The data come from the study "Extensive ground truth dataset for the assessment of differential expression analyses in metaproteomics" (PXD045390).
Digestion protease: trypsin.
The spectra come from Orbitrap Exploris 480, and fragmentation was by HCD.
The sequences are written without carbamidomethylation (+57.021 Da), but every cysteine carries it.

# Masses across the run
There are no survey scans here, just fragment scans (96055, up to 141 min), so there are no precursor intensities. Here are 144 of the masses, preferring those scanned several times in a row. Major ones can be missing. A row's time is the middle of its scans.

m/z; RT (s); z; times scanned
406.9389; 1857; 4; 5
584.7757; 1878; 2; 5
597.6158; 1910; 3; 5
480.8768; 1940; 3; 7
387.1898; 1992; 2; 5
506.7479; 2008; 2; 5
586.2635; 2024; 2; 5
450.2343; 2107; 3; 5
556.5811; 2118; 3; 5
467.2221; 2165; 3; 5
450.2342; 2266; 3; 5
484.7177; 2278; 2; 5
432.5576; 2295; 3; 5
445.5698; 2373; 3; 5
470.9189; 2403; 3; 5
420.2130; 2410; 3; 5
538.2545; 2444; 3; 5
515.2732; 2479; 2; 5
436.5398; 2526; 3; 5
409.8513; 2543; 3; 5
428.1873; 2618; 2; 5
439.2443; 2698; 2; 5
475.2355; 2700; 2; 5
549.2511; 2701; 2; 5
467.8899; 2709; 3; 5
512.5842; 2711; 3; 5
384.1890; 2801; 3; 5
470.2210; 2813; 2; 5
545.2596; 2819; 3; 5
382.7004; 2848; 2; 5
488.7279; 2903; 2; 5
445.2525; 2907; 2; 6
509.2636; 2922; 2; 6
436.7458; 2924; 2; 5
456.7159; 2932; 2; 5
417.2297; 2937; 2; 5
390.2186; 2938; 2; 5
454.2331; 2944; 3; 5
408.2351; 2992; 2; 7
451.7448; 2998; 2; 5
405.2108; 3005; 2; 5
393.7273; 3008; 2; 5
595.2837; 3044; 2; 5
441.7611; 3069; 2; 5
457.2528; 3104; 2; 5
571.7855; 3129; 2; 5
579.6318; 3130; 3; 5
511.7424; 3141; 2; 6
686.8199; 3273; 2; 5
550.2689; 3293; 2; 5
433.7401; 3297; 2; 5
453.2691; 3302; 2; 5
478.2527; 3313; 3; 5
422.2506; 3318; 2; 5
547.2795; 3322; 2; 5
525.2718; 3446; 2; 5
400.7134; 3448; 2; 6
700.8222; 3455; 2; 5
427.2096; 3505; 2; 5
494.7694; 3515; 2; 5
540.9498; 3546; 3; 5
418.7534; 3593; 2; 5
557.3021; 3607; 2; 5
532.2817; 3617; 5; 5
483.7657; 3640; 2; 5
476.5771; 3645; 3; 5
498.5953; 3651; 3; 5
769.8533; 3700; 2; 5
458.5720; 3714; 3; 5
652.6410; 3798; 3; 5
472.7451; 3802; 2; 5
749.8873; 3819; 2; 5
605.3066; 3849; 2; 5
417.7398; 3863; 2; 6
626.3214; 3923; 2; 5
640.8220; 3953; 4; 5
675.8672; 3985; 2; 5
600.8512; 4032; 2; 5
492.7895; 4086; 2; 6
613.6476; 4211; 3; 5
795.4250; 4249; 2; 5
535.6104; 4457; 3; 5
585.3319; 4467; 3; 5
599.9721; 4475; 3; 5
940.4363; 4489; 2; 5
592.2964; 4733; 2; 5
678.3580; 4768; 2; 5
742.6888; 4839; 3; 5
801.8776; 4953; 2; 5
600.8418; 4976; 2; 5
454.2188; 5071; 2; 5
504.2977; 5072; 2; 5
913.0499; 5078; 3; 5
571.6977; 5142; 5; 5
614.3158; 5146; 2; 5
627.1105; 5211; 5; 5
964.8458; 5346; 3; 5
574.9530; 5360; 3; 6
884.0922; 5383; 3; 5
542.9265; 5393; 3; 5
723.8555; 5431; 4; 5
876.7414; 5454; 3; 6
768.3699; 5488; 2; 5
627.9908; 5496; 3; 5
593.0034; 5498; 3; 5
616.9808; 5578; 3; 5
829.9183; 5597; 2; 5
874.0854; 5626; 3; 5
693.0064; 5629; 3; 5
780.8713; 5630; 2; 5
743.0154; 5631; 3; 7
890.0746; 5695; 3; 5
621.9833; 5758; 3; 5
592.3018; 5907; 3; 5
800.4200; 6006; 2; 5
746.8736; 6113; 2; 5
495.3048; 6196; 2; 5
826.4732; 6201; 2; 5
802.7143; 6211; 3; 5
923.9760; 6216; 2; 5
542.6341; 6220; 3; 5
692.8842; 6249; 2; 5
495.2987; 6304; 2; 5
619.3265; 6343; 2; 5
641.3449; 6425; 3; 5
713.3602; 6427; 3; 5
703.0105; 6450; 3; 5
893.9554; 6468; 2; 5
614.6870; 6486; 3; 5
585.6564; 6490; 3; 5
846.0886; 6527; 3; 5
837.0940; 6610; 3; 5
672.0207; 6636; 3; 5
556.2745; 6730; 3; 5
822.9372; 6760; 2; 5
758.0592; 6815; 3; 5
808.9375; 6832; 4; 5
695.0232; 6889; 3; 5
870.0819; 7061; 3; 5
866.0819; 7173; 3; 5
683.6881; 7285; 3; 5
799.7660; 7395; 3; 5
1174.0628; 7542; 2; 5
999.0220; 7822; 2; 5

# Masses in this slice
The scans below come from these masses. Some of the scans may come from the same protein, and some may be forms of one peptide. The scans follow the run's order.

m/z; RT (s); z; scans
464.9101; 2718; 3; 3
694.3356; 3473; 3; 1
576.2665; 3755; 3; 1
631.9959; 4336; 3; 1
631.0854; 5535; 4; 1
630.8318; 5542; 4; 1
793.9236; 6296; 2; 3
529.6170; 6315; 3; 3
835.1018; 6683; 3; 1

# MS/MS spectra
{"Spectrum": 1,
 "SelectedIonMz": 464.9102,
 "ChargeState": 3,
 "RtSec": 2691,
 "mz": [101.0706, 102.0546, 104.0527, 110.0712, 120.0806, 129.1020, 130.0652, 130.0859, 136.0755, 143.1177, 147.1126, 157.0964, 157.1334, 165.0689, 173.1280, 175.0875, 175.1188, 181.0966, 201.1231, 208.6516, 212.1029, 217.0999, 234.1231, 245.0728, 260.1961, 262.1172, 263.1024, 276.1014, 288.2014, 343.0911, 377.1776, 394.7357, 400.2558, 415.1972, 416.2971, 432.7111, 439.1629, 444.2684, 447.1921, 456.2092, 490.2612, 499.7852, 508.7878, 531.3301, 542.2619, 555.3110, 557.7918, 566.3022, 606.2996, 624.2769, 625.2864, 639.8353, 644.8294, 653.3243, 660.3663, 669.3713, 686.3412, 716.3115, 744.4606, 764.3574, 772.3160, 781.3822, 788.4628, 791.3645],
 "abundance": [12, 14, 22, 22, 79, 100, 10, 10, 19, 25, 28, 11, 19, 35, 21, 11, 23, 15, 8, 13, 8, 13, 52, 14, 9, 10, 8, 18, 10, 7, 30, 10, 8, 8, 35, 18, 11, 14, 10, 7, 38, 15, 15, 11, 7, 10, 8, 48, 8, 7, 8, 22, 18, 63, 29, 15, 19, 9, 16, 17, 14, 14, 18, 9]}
Likeliest peptide: NFDEVKEDIRK
P(correct): 99%
From: Parvulin-like PPIase (ppiD, Q1MGE3, Rhizobium johnstonii)
Fragment assignments: 147.1126 y1, 416.2971 y3, 208.6516 y3(2+), 531.3301 y4, 660.3663 y5, 788.4628 y6, 394.7357 y6(2+), 444.2684 y7(2+), 508.7878 y8(2+), 566.3022 y9(2+), 639.8353 y10(2+), 262.1172 b2, 129.1020 y1-18, 130.0859 y1-17, 499.7852 y8-18(2+), 557.7918 y9-17(2+), 234.1231 a2, 102.0546 imm(E), 120.0806 imm(F)

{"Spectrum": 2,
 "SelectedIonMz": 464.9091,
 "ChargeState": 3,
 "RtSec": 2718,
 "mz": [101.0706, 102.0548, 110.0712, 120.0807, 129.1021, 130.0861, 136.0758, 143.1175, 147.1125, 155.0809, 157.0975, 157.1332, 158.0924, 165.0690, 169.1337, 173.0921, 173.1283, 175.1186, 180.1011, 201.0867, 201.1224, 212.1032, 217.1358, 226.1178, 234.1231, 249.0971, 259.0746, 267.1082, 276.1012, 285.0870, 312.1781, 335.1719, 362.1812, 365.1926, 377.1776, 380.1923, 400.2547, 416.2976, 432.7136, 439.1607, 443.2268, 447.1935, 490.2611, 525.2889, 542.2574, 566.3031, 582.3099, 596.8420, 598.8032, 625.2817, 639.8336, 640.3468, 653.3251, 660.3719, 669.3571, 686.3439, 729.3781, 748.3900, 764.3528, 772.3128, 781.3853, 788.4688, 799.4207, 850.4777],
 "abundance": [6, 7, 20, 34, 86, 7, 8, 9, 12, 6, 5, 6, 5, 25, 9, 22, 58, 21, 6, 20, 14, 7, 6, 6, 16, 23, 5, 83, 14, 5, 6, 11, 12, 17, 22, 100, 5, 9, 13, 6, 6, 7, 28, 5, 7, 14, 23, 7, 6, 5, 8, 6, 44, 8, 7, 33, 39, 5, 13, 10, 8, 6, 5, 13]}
The same precursor as scan 1 and at about the same time. Recurring here: scan 1's y1, y3, y5, y6, y9(2+) and y10(2+).
Likeliest peptide: NFDEVKEDIRK
P(correct): 90%
From: Parvulin-like PPIase (ppiD, Q1MGE3, Rhizobium johnstonii)
Fragment assignments: 147.1125 y1, 416.2976 y3, 660.3719 y5, 788.4688 y6, 566.3031 y9(2+), 639.8336 y10(2+), 129.1021 y1-18, 130.0861 y1-17, 234.1231 a2, 102.0548 imm(E), 120.0807 imm(F)

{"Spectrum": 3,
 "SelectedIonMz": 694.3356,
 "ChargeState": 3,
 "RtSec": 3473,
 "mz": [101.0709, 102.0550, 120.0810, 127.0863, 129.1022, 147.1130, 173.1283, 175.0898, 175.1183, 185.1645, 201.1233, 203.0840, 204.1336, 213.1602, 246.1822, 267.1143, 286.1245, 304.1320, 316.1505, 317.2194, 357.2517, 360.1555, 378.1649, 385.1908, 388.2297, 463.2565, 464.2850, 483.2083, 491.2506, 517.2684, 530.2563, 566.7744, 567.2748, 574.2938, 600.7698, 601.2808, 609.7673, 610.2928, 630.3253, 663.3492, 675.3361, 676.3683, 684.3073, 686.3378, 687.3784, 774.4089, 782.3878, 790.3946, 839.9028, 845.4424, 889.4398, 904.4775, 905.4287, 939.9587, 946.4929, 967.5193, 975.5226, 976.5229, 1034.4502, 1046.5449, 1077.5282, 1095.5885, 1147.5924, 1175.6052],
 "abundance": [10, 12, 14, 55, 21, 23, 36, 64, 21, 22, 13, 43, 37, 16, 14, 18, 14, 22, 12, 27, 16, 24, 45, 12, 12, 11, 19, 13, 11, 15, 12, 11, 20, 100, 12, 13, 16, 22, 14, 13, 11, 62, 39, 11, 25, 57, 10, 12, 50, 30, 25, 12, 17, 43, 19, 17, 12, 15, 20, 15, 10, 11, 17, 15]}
Likeliest peptide: AMTVDAVDMTGADKDGKEVK
P(correct): 90%
From: Parvulin-like PPIase (ppiD, Q1MGE3, Rhizobium johnstonii)
Fragment assignments: 147.1130 y1, 246.1822 y2, 1046.5449 y10, 1147.5924 y11, 574.2938 y11(2+), 782.3878 y15(2+), 839.9028 y16(2+), 889.4398 y17(2+), 939.9587 y18(2+), 203.0840 b2, 304.1320 b3, 129.1022 y1-18, 286.1245 b3-18, 385.1908 b4-18, 175.0898 a2, 316.1505 int. TVD, 102.0550 imm(E)

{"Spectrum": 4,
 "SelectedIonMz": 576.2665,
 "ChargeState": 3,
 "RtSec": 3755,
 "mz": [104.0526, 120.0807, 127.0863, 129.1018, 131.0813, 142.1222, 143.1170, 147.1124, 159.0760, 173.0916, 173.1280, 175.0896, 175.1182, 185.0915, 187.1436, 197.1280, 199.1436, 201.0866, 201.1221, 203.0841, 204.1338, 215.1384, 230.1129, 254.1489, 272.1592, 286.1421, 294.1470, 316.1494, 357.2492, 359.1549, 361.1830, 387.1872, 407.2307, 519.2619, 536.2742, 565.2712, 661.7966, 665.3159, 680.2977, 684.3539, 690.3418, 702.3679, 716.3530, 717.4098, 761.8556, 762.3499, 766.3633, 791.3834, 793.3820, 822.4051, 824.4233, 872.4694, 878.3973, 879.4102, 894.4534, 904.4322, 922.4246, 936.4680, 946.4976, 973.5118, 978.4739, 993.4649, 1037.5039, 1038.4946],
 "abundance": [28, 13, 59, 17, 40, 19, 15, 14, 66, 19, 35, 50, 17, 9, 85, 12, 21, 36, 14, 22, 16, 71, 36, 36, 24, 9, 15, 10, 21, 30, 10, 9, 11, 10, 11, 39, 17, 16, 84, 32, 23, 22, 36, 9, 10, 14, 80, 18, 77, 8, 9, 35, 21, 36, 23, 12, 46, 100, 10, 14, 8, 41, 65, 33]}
Likeliest peptide: AMTVDAVDMTGADKDGK picked at isotope +2
P(correct): 90%
From: Parvulin-like PPIase (ppiD, Q1MGE3, Rhizobium johnstonii)
Fragment assignments: 147.1124 y1, 204.1338 y2, 690.3418 y7, 791.3834 y8, 922.4246 y9, 661.7966 y13(2+), 761.8556 y15(2+), 203.0841 b2, 129.1018 y1-18, 387.1872 y8-18(2+), 175.0896 a2, 104.0526 imm(M)

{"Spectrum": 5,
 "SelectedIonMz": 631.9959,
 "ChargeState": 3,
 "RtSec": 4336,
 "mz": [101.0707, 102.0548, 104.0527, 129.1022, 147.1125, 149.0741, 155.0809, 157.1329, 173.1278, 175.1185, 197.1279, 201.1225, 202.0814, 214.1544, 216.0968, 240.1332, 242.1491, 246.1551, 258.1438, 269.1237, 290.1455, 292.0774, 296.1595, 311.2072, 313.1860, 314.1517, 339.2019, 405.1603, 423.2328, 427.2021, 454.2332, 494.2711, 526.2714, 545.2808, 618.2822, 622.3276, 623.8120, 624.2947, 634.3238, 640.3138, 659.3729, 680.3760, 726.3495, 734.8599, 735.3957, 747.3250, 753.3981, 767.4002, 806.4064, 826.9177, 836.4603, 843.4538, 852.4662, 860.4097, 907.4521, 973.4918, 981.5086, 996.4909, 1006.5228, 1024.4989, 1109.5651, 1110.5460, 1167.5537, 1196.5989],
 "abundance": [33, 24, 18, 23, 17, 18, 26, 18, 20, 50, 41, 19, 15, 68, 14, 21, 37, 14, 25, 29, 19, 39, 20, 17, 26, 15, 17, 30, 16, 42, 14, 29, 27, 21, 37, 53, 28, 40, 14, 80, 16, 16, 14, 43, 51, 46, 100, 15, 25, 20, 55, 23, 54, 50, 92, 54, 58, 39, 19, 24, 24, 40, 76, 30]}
Likeliest peptide: QLALSNASQEVINVHDR
P(correct): 99%
From: Parvulin-like PPIase (ppiD, Q1MGE3, Rhizobium johnstonii)
Fragment assignments: 175.1185 y1, 290.1455 y2, 427.2021 y3, 526.2714 y4, 640.3138 y5, 753.3981 y6, 852.4662 y7, 981.5086 y8, 1109.5651 y9, 1196.5989 y10, 634.3238 y11(2+), 734.8599 y13(2+), 826.9177 y15(2+), 242.1491 b2, 313.1860 b3, 726.3495 y13-17(2+), 296.1595 b3-17, 680.3760 b7-18, 767.4002 b8-18, 1024.4989 b10-18, 101.0707 a1, 214.1544 a2, 173.1278 int. LS-28, 201.1225 int. LS, 202.0814 int. SN, 216.0968 int. SQ, 102.0548 imm(E)
Apparently also in the isolation window: MCLLEGAEDAR/2 at m/z 632.79, with 246.1551 y2, 292.0774 b2, 405.1603 b3, 618.2822 y6, 747.3250 y7, 860.4097 y8, 973.4918 y9

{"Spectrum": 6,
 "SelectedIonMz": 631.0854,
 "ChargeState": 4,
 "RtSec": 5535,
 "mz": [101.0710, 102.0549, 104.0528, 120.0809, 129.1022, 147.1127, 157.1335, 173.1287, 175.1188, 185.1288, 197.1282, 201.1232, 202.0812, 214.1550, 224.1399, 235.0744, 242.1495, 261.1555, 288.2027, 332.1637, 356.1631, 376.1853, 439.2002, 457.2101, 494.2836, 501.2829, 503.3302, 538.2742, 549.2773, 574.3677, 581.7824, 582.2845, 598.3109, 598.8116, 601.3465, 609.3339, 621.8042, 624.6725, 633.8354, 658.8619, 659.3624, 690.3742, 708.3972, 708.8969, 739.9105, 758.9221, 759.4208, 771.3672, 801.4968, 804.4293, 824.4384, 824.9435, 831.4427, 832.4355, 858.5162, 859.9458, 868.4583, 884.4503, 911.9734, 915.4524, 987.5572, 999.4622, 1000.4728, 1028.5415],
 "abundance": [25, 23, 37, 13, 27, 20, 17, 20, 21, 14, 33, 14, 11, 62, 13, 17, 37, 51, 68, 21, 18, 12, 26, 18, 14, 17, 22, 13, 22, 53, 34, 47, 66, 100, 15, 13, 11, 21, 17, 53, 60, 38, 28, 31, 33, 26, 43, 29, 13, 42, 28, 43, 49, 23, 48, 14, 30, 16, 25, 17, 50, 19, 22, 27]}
Likeliest peptide: QLALSNASQEVINVHDRIEDLR picked at isotope +1
P(correct): 90%
From: Parvulin-like PPIase (ppiD, Q1MGE3, Rhizobium johnstonii)
Fragment assignments: 175.1188 y1, 288.2027 y2, 633.8354 y10(2+), 690.3742 y11(2+), 739.9105 y12(2+), 804.4293 y13(2+), 868.4583 y14(2+), 911.9734 y15(2+), 242.1495 b2, 859.9458 y14-17(2+), 224.1399 b2-18, 609.3339 b6-18, 101.0710 a1, 214.1550 a2, 102.0549 imm(E)

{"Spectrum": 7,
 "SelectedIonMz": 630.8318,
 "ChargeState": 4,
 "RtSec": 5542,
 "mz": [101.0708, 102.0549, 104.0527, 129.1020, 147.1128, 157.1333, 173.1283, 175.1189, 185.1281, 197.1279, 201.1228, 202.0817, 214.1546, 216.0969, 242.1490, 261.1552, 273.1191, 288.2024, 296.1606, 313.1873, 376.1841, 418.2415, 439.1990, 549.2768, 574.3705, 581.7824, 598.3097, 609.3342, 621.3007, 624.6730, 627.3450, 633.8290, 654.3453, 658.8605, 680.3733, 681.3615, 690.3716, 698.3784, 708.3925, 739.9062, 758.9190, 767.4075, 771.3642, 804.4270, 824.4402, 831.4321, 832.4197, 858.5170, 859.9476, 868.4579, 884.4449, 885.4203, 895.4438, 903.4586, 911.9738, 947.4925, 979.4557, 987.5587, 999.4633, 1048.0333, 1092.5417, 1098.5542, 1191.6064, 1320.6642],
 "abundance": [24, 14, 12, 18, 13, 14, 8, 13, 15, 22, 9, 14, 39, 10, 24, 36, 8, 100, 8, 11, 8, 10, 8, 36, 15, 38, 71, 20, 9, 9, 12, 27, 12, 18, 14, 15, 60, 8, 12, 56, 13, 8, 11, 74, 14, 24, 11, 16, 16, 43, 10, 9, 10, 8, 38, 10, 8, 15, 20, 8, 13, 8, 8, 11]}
Against scan 5, the neutral mass is about 626.33 Da heavier. The peaks in common include that scan's b2, b3 and y1. Shifted by that mass, divided by the ion's charge: scan 5's y11(2+) to 947.4925 (y16(2+) here), y13(2+) to 1048.0333 (y18(2+) here).
Likeliest peptide: QLALSNASQEVINVHDRIEDLR
P(correct): 99%
From: Parvulin-like PPIase (ppiD, Q1MGE3, Rhizobium johnstonii)
Fragment assignments: 175.1189 y1, 288.2024 y2, 633.8290 y10(2+), 690.3716 y11(2+), 739.9062 y12(2+), 804.4270 y13(2+), 868.4579 y14(2+), 911.9738 y15(2+), 947.4925 y16(2+), 1048.0333 y18(2+), 242.1490 b2, 313.1873 b3, 627.3450 b6, 698.3784 b7, 859.9476 y14-17(2+), 903.4586 y15-17(2+), 296.1606 b3-17, 609.3342 b6-18, 680.3733 b7-18, 681.3615 b7-17, 767.4075 b8-18, 101.0708 a1, 214.1546 a2, 157.1333 int. LA-28, 173.1283 int. LS-28, 185.1281 int. LA, 201.1228 int. LS, 202.0817 int. SN, 216.0969 int. SQ, 273.1191 int. SNA, 102.0549 imm(E)

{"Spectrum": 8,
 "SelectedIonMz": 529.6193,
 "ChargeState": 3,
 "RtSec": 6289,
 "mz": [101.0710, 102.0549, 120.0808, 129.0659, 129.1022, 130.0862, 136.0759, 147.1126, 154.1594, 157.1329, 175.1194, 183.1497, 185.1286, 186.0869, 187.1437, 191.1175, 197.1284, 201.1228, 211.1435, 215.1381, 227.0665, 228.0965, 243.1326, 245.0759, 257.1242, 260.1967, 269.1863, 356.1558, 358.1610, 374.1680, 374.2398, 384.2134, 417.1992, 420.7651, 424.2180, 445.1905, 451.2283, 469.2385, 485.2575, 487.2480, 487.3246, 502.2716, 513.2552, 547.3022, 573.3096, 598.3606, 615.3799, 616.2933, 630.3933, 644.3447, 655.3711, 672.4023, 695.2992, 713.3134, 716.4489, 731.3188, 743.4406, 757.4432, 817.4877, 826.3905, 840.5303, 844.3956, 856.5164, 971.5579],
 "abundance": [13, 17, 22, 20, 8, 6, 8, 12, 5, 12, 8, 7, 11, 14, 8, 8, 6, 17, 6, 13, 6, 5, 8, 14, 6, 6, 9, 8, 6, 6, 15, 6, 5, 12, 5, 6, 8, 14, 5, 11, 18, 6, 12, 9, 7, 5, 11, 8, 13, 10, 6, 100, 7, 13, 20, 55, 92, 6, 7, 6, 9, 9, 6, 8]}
Likeliest peptide: AGGSTLEDIAGQLNLK
P(correct): 99%
From: Parvulin-like PPIase (ppiD, Q1MGE3, Rhizobium johnstonii)
Fragment assignments: 147.1126 y1, 260.1967 y2, 374.2398 y3, 487.3246 y4, 615.3799 y5, 672.4023 y6, 743.4406 y7, 856.5164 y8, 971.5579 y9, 129.0659 b2, 186.0869 b3, 374.1680 b5, 487.2480 b6, 616.2933 b7, 731.3188 b8, 844.3956 b9, 129.1022 y1-18, 130.0862 y1-17, 598.3606 y5-17, 655.3711 y6-17, 356.1558 b5-18, 469.2385 b6-18, 713.3134 b8-18, 826.3905 b9-18, 101.0710 a2, 157.1329 int. IA-28, 185.1286 int. IA, 187.1437 int. TL-28, 197.1284 int. TL-18, 215.1381 int. TL, 227.0665 int. ED-18, 243.1326 int. LE, 245.0759 int. ED, 257.1242 int. AGQ, 358.1610 int. LED, 102.0549 imm(E)

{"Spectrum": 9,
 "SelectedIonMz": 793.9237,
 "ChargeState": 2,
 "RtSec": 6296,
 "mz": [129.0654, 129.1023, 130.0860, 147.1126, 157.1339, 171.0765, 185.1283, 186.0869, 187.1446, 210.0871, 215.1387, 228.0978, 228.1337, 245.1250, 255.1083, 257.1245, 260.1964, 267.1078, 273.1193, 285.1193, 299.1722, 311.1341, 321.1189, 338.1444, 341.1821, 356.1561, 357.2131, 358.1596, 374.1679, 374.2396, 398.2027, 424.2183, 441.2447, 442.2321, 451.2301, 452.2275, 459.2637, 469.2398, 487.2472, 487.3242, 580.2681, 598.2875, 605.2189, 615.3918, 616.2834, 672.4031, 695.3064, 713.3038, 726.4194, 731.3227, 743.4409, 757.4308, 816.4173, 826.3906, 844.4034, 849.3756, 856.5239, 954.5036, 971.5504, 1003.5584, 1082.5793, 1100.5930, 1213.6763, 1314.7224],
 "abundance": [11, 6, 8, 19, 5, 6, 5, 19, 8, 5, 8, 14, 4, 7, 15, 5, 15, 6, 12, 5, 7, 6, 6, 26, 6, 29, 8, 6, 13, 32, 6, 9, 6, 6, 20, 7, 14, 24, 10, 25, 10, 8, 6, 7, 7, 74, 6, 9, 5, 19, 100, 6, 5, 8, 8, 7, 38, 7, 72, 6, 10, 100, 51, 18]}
The same neutral mass as scan 8, in a different charge state and at about the same time. The peaks in common include scan 8's y1, y2, y3, y4, y6, y7, y8 and y9.
Likeliest peptide: AGGSTLEDIAGQLNLK
P(correct): 99%
From: Parvulin-like PPIase (ppiD, Q1MGE3, Rhizobium johnstonii)
Fragment assignments: 147.1126 y1, 260.1964 y2, 374.2396 y3, 487.3242 y4, 672.4031 y6, 743.4409 y7, 856.5239 y8, 971.5504 y9, 1100.5930 y10, 1213.6763 y11, 1314.7224 y12, 129.0654 b2, 186.0869 b3, 273.1193 b4, 374.1679 b5, 487.2472 b6, 731.3227 b8, 844.4034 b9, 129.1023 y1-18, 130.0860 y1-17, 357.2131 y3-17, 726.4194 y7-17, 1082.5793 y10-18, 255.1083 b4-18, 356.1561 b5-18, 469.2398 b6-18, 598.2875 b7-18, 713.3038 b8-18, 826.3906 b9-18, 245.1250 a4, 157.1339 int. IA-28, 185.1283 int. IA, 187.1446 int. TL-28, 215.1387 int. TL, 228.1337 int. LN, 257.1245 int. AGQ, 299.1722 int. GQL, 358.1596 int. LED

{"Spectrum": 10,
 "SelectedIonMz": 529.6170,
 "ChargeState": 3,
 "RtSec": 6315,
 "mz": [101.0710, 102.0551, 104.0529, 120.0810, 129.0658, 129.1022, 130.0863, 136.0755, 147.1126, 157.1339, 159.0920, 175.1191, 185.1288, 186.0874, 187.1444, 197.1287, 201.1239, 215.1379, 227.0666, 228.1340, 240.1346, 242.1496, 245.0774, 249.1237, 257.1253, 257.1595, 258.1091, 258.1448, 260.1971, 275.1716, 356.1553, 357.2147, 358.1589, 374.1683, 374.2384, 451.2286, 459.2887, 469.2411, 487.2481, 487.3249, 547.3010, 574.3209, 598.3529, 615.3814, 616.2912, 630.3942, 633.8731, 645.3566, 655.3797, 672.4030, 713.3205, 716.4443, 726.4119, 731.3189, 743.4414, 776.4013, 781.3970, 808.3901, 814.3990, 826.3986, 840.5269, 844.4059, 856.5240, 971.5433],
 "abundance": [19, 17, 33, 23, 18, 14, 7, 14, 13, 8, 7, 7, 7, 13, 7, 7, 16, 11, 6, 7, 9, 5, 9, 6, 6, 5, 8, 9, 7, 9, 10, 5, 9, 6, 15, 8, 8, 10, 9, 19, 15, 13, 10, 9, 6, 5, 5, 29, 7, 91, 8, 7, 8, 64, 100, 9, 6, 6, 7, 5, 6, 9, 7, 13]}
The same neutral mass as scan 9, in a different charge state and at about the same time. Shared peaks include that scan's y1, y2, y3, y4, y6, y7, y8 and y9.
Likeliest peptide: AGGSTLEDIAGQLNLK
P(correct): 99%
From: Parvulin-like PPIase (ppiD, Q1MGE3, Rhizobium johnstonii)
Fragment assignments: 147.1126 y1, 260.1971 y2, 374.2384 y3, 487.3249 y4, 615.3814 y5, 672.4030 y6, 743.4414 y7, 856.5240 y8, 971.5433 y9, 129.0658 b2, 186.0874 b3, 374.1683 b5, 487.2481 b6, 616.2912 b7, 731.3189 b8, 844.4059 b9, 129.1022 y1-18, 130.0863 y1-17, 357.2147 y3-17, 598.3529 y5-17, 655.3797 y6-17, 726.4119 y7-17, 356.1553 b5-18, 469.2411 b6-18, 826.3986 b9-18, 101.0710 a2, 157.1339 int. IA-28, 185.1288 int. IA, 187.1444 int. TL-28, 197.1287 int. TL-18, 215.1379 int. TL, 227.0666 int. ED-18, 228.1340 int. LN, 242.1496 int. QL, 245.0774 int. ED, 257.1253 int. AGQ, 358.1589 int. LED, 102.0551 imm(E)
Apparently also in the isolation window: EKVIDREIVLAAMADAIQK/4 at m/z 529.05, with 258.1448 b2, 275.1716 y2, 459.2887 y4, 574.3209 y5, 645.3566 y6, 776.4013 y7

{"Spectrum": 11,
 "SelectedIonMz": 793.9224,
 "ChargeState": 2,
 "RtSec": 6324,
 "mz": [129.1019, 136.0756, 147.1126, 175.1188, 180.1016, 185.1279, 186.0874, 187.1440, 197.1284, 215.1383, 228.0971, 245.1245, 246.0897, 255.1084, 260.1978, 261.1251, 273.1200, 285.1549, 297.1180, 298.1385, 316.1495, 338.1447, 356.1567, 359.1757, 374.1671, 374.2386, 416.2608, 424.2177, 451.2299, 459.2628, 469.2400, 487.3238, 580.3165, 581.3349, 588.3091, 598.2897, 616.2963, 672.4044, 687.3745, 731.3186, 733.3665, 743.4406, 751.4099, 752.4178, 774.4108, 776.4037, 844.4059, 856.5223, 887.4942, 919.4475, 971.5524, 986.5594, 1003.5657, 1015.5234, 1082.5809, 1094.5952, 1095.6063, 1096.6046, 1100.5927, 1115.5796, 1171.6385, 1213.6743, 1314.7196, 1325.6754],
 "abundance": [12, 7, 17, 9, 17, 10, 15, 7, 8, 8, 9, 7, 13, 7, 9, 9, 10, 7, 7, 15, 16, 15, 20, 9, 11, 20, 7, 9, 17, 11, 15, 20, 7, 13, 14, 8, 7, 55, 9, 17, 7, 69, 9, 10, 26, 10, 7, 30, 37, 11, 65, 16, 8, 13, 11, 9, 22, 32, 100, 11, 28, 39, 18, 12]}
Same neutral mass as scan 10, in a different charge state and at about the same time. Shared peaks include scan 10's y1, y2, y3, y4, y6, y7, y8 and y9.
Likeliest peptide: AGGSTLEDIAGQLNLK
P(correct): 99%
From: Parvulin-like PPIase (ppiD, Q1MGE3, Rhizobium johnstonii)
Fragment assignments: 147.1126 y1, 260.1978 y2, 374.2386 y3, 487.3238 y4, 672.4044 y6, 743.4406 y7, 856.5223 y8, 971.5524 y9, 1100.5927 y10, 1213.6743 y11, 1314.7196 y12, 186.0874 b3, 273.1200 b4, 374.1671 b5, 616.2963 b7, 731.3186 b8, 844.4059 b9, 129.1019 y1-18, 1082.5809 y10-18, 255.1084 b4-18, 356.1567 b5-18, 469.2400 b6-18, 598.2897 b7-18, 245.1245 a4, 185.1279 int. IA, 187.1440 int. TL-28, 197.1284 int. TL-18, 215.1383 int. TL

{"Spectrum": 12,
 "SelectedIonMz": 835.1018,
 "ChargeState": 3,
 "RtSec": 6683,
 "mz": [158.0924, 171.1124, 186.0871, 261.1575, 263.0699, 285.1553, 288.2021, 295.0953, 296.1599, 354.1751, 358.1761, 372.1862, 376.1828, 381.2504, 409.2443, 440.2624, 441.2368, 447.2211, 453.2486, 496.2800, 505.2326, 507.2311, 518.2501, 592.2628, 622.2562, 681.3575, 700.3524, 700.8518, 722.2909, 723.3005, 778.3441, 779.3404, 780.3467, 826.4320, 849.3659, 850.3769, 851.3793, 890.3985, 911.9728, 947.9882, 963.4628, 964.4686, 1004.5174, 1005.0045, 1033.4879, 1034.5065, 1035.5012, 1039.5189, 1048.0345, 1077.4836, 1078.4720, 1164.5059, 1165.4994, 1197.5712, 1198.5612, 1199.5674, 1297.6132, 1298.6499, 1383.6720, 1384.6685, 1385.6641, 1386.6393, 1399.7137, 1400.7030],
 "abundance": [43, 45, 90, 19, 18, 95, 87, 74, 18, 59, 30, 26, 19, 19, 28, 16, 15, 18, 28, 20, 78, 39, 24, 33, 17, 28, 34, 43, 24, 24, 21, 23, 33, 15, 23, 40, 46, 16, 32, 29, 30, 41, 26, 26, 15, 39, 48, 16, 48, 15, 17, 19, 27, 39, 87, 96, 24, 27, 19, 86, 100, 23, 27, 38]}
Relative to scan 7, the neutral mass is about 17.01 Da lighter. The peaks in common include that scan's y2, y15(2+) and y18(2+). Shifted by that mass: that scan's b7 to 681.3575.
Likeliest peptide: (-17.03)-QLALSNASQEVINVHDRIEDLR
P(correct): 60%
From: Parvulin-like PPIase (ppiD, Q1MGE3, Rhizobium johnstonii), if the peptide is right
Fragment assignments: 288.2021 y2, 911.9728 y15(2+), 1004.5174 y17(2+), 1048.0345 y18(2+), 296.1599 b3, 409.2443 b4, 496.2800 b5, 681.3575 b7, 158.0924 y1-17, 1039.5189 y18-17(2+), 381.2504 a4
Apparently also in the isolation window: NAVSVYALAMEAADGGK/2 at m/z 833.91, with 186.0871 b2, 261.1575 y3, 285.1553 b3, 372.1862 b4, 376.1828 y4, 447.2211 y5, 778.3441 y8

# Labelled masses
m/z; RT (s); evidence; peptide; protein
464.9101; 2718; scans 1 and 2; NFDEVKEDIRK; ppiD
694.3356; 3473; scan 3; AMTVDAVDMTGADKDGKEVK; ppiD
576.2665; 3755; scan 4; AMTVDAVDMTGADKDGK picked at isotope +2; ppiD
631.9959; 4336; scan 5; QLALSNASQEVINVHDR; ppiD
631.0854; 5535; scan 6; QLALSNASQEVINVHDRIEDLR picked at isotope +1; ppiD
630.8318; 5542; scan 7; QLALSNASQEVINVHDRIEDLR; ppiD
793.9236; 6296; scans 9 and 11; AGGSTLEDIAGQLNLK; ppiD
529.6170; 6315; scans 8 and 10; AGGSTLEDIAGQLNLK; ppiD
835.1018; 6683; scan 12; (-17.03)-QLALSNASQEVINVHDRIEDLR (uncertain); ppiD, if the peptide is right

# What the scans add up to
- Scans 1, 2, 3, 4, 5, 6, 7, 8, 9, 10 and 11: 6 peptides of Parvulin-like PPIase (ppiD, Q1MGE3, Rhizobium johnstonii). These scans cover residues 363-431 of its 630 residues. Scan 12 may belong here too.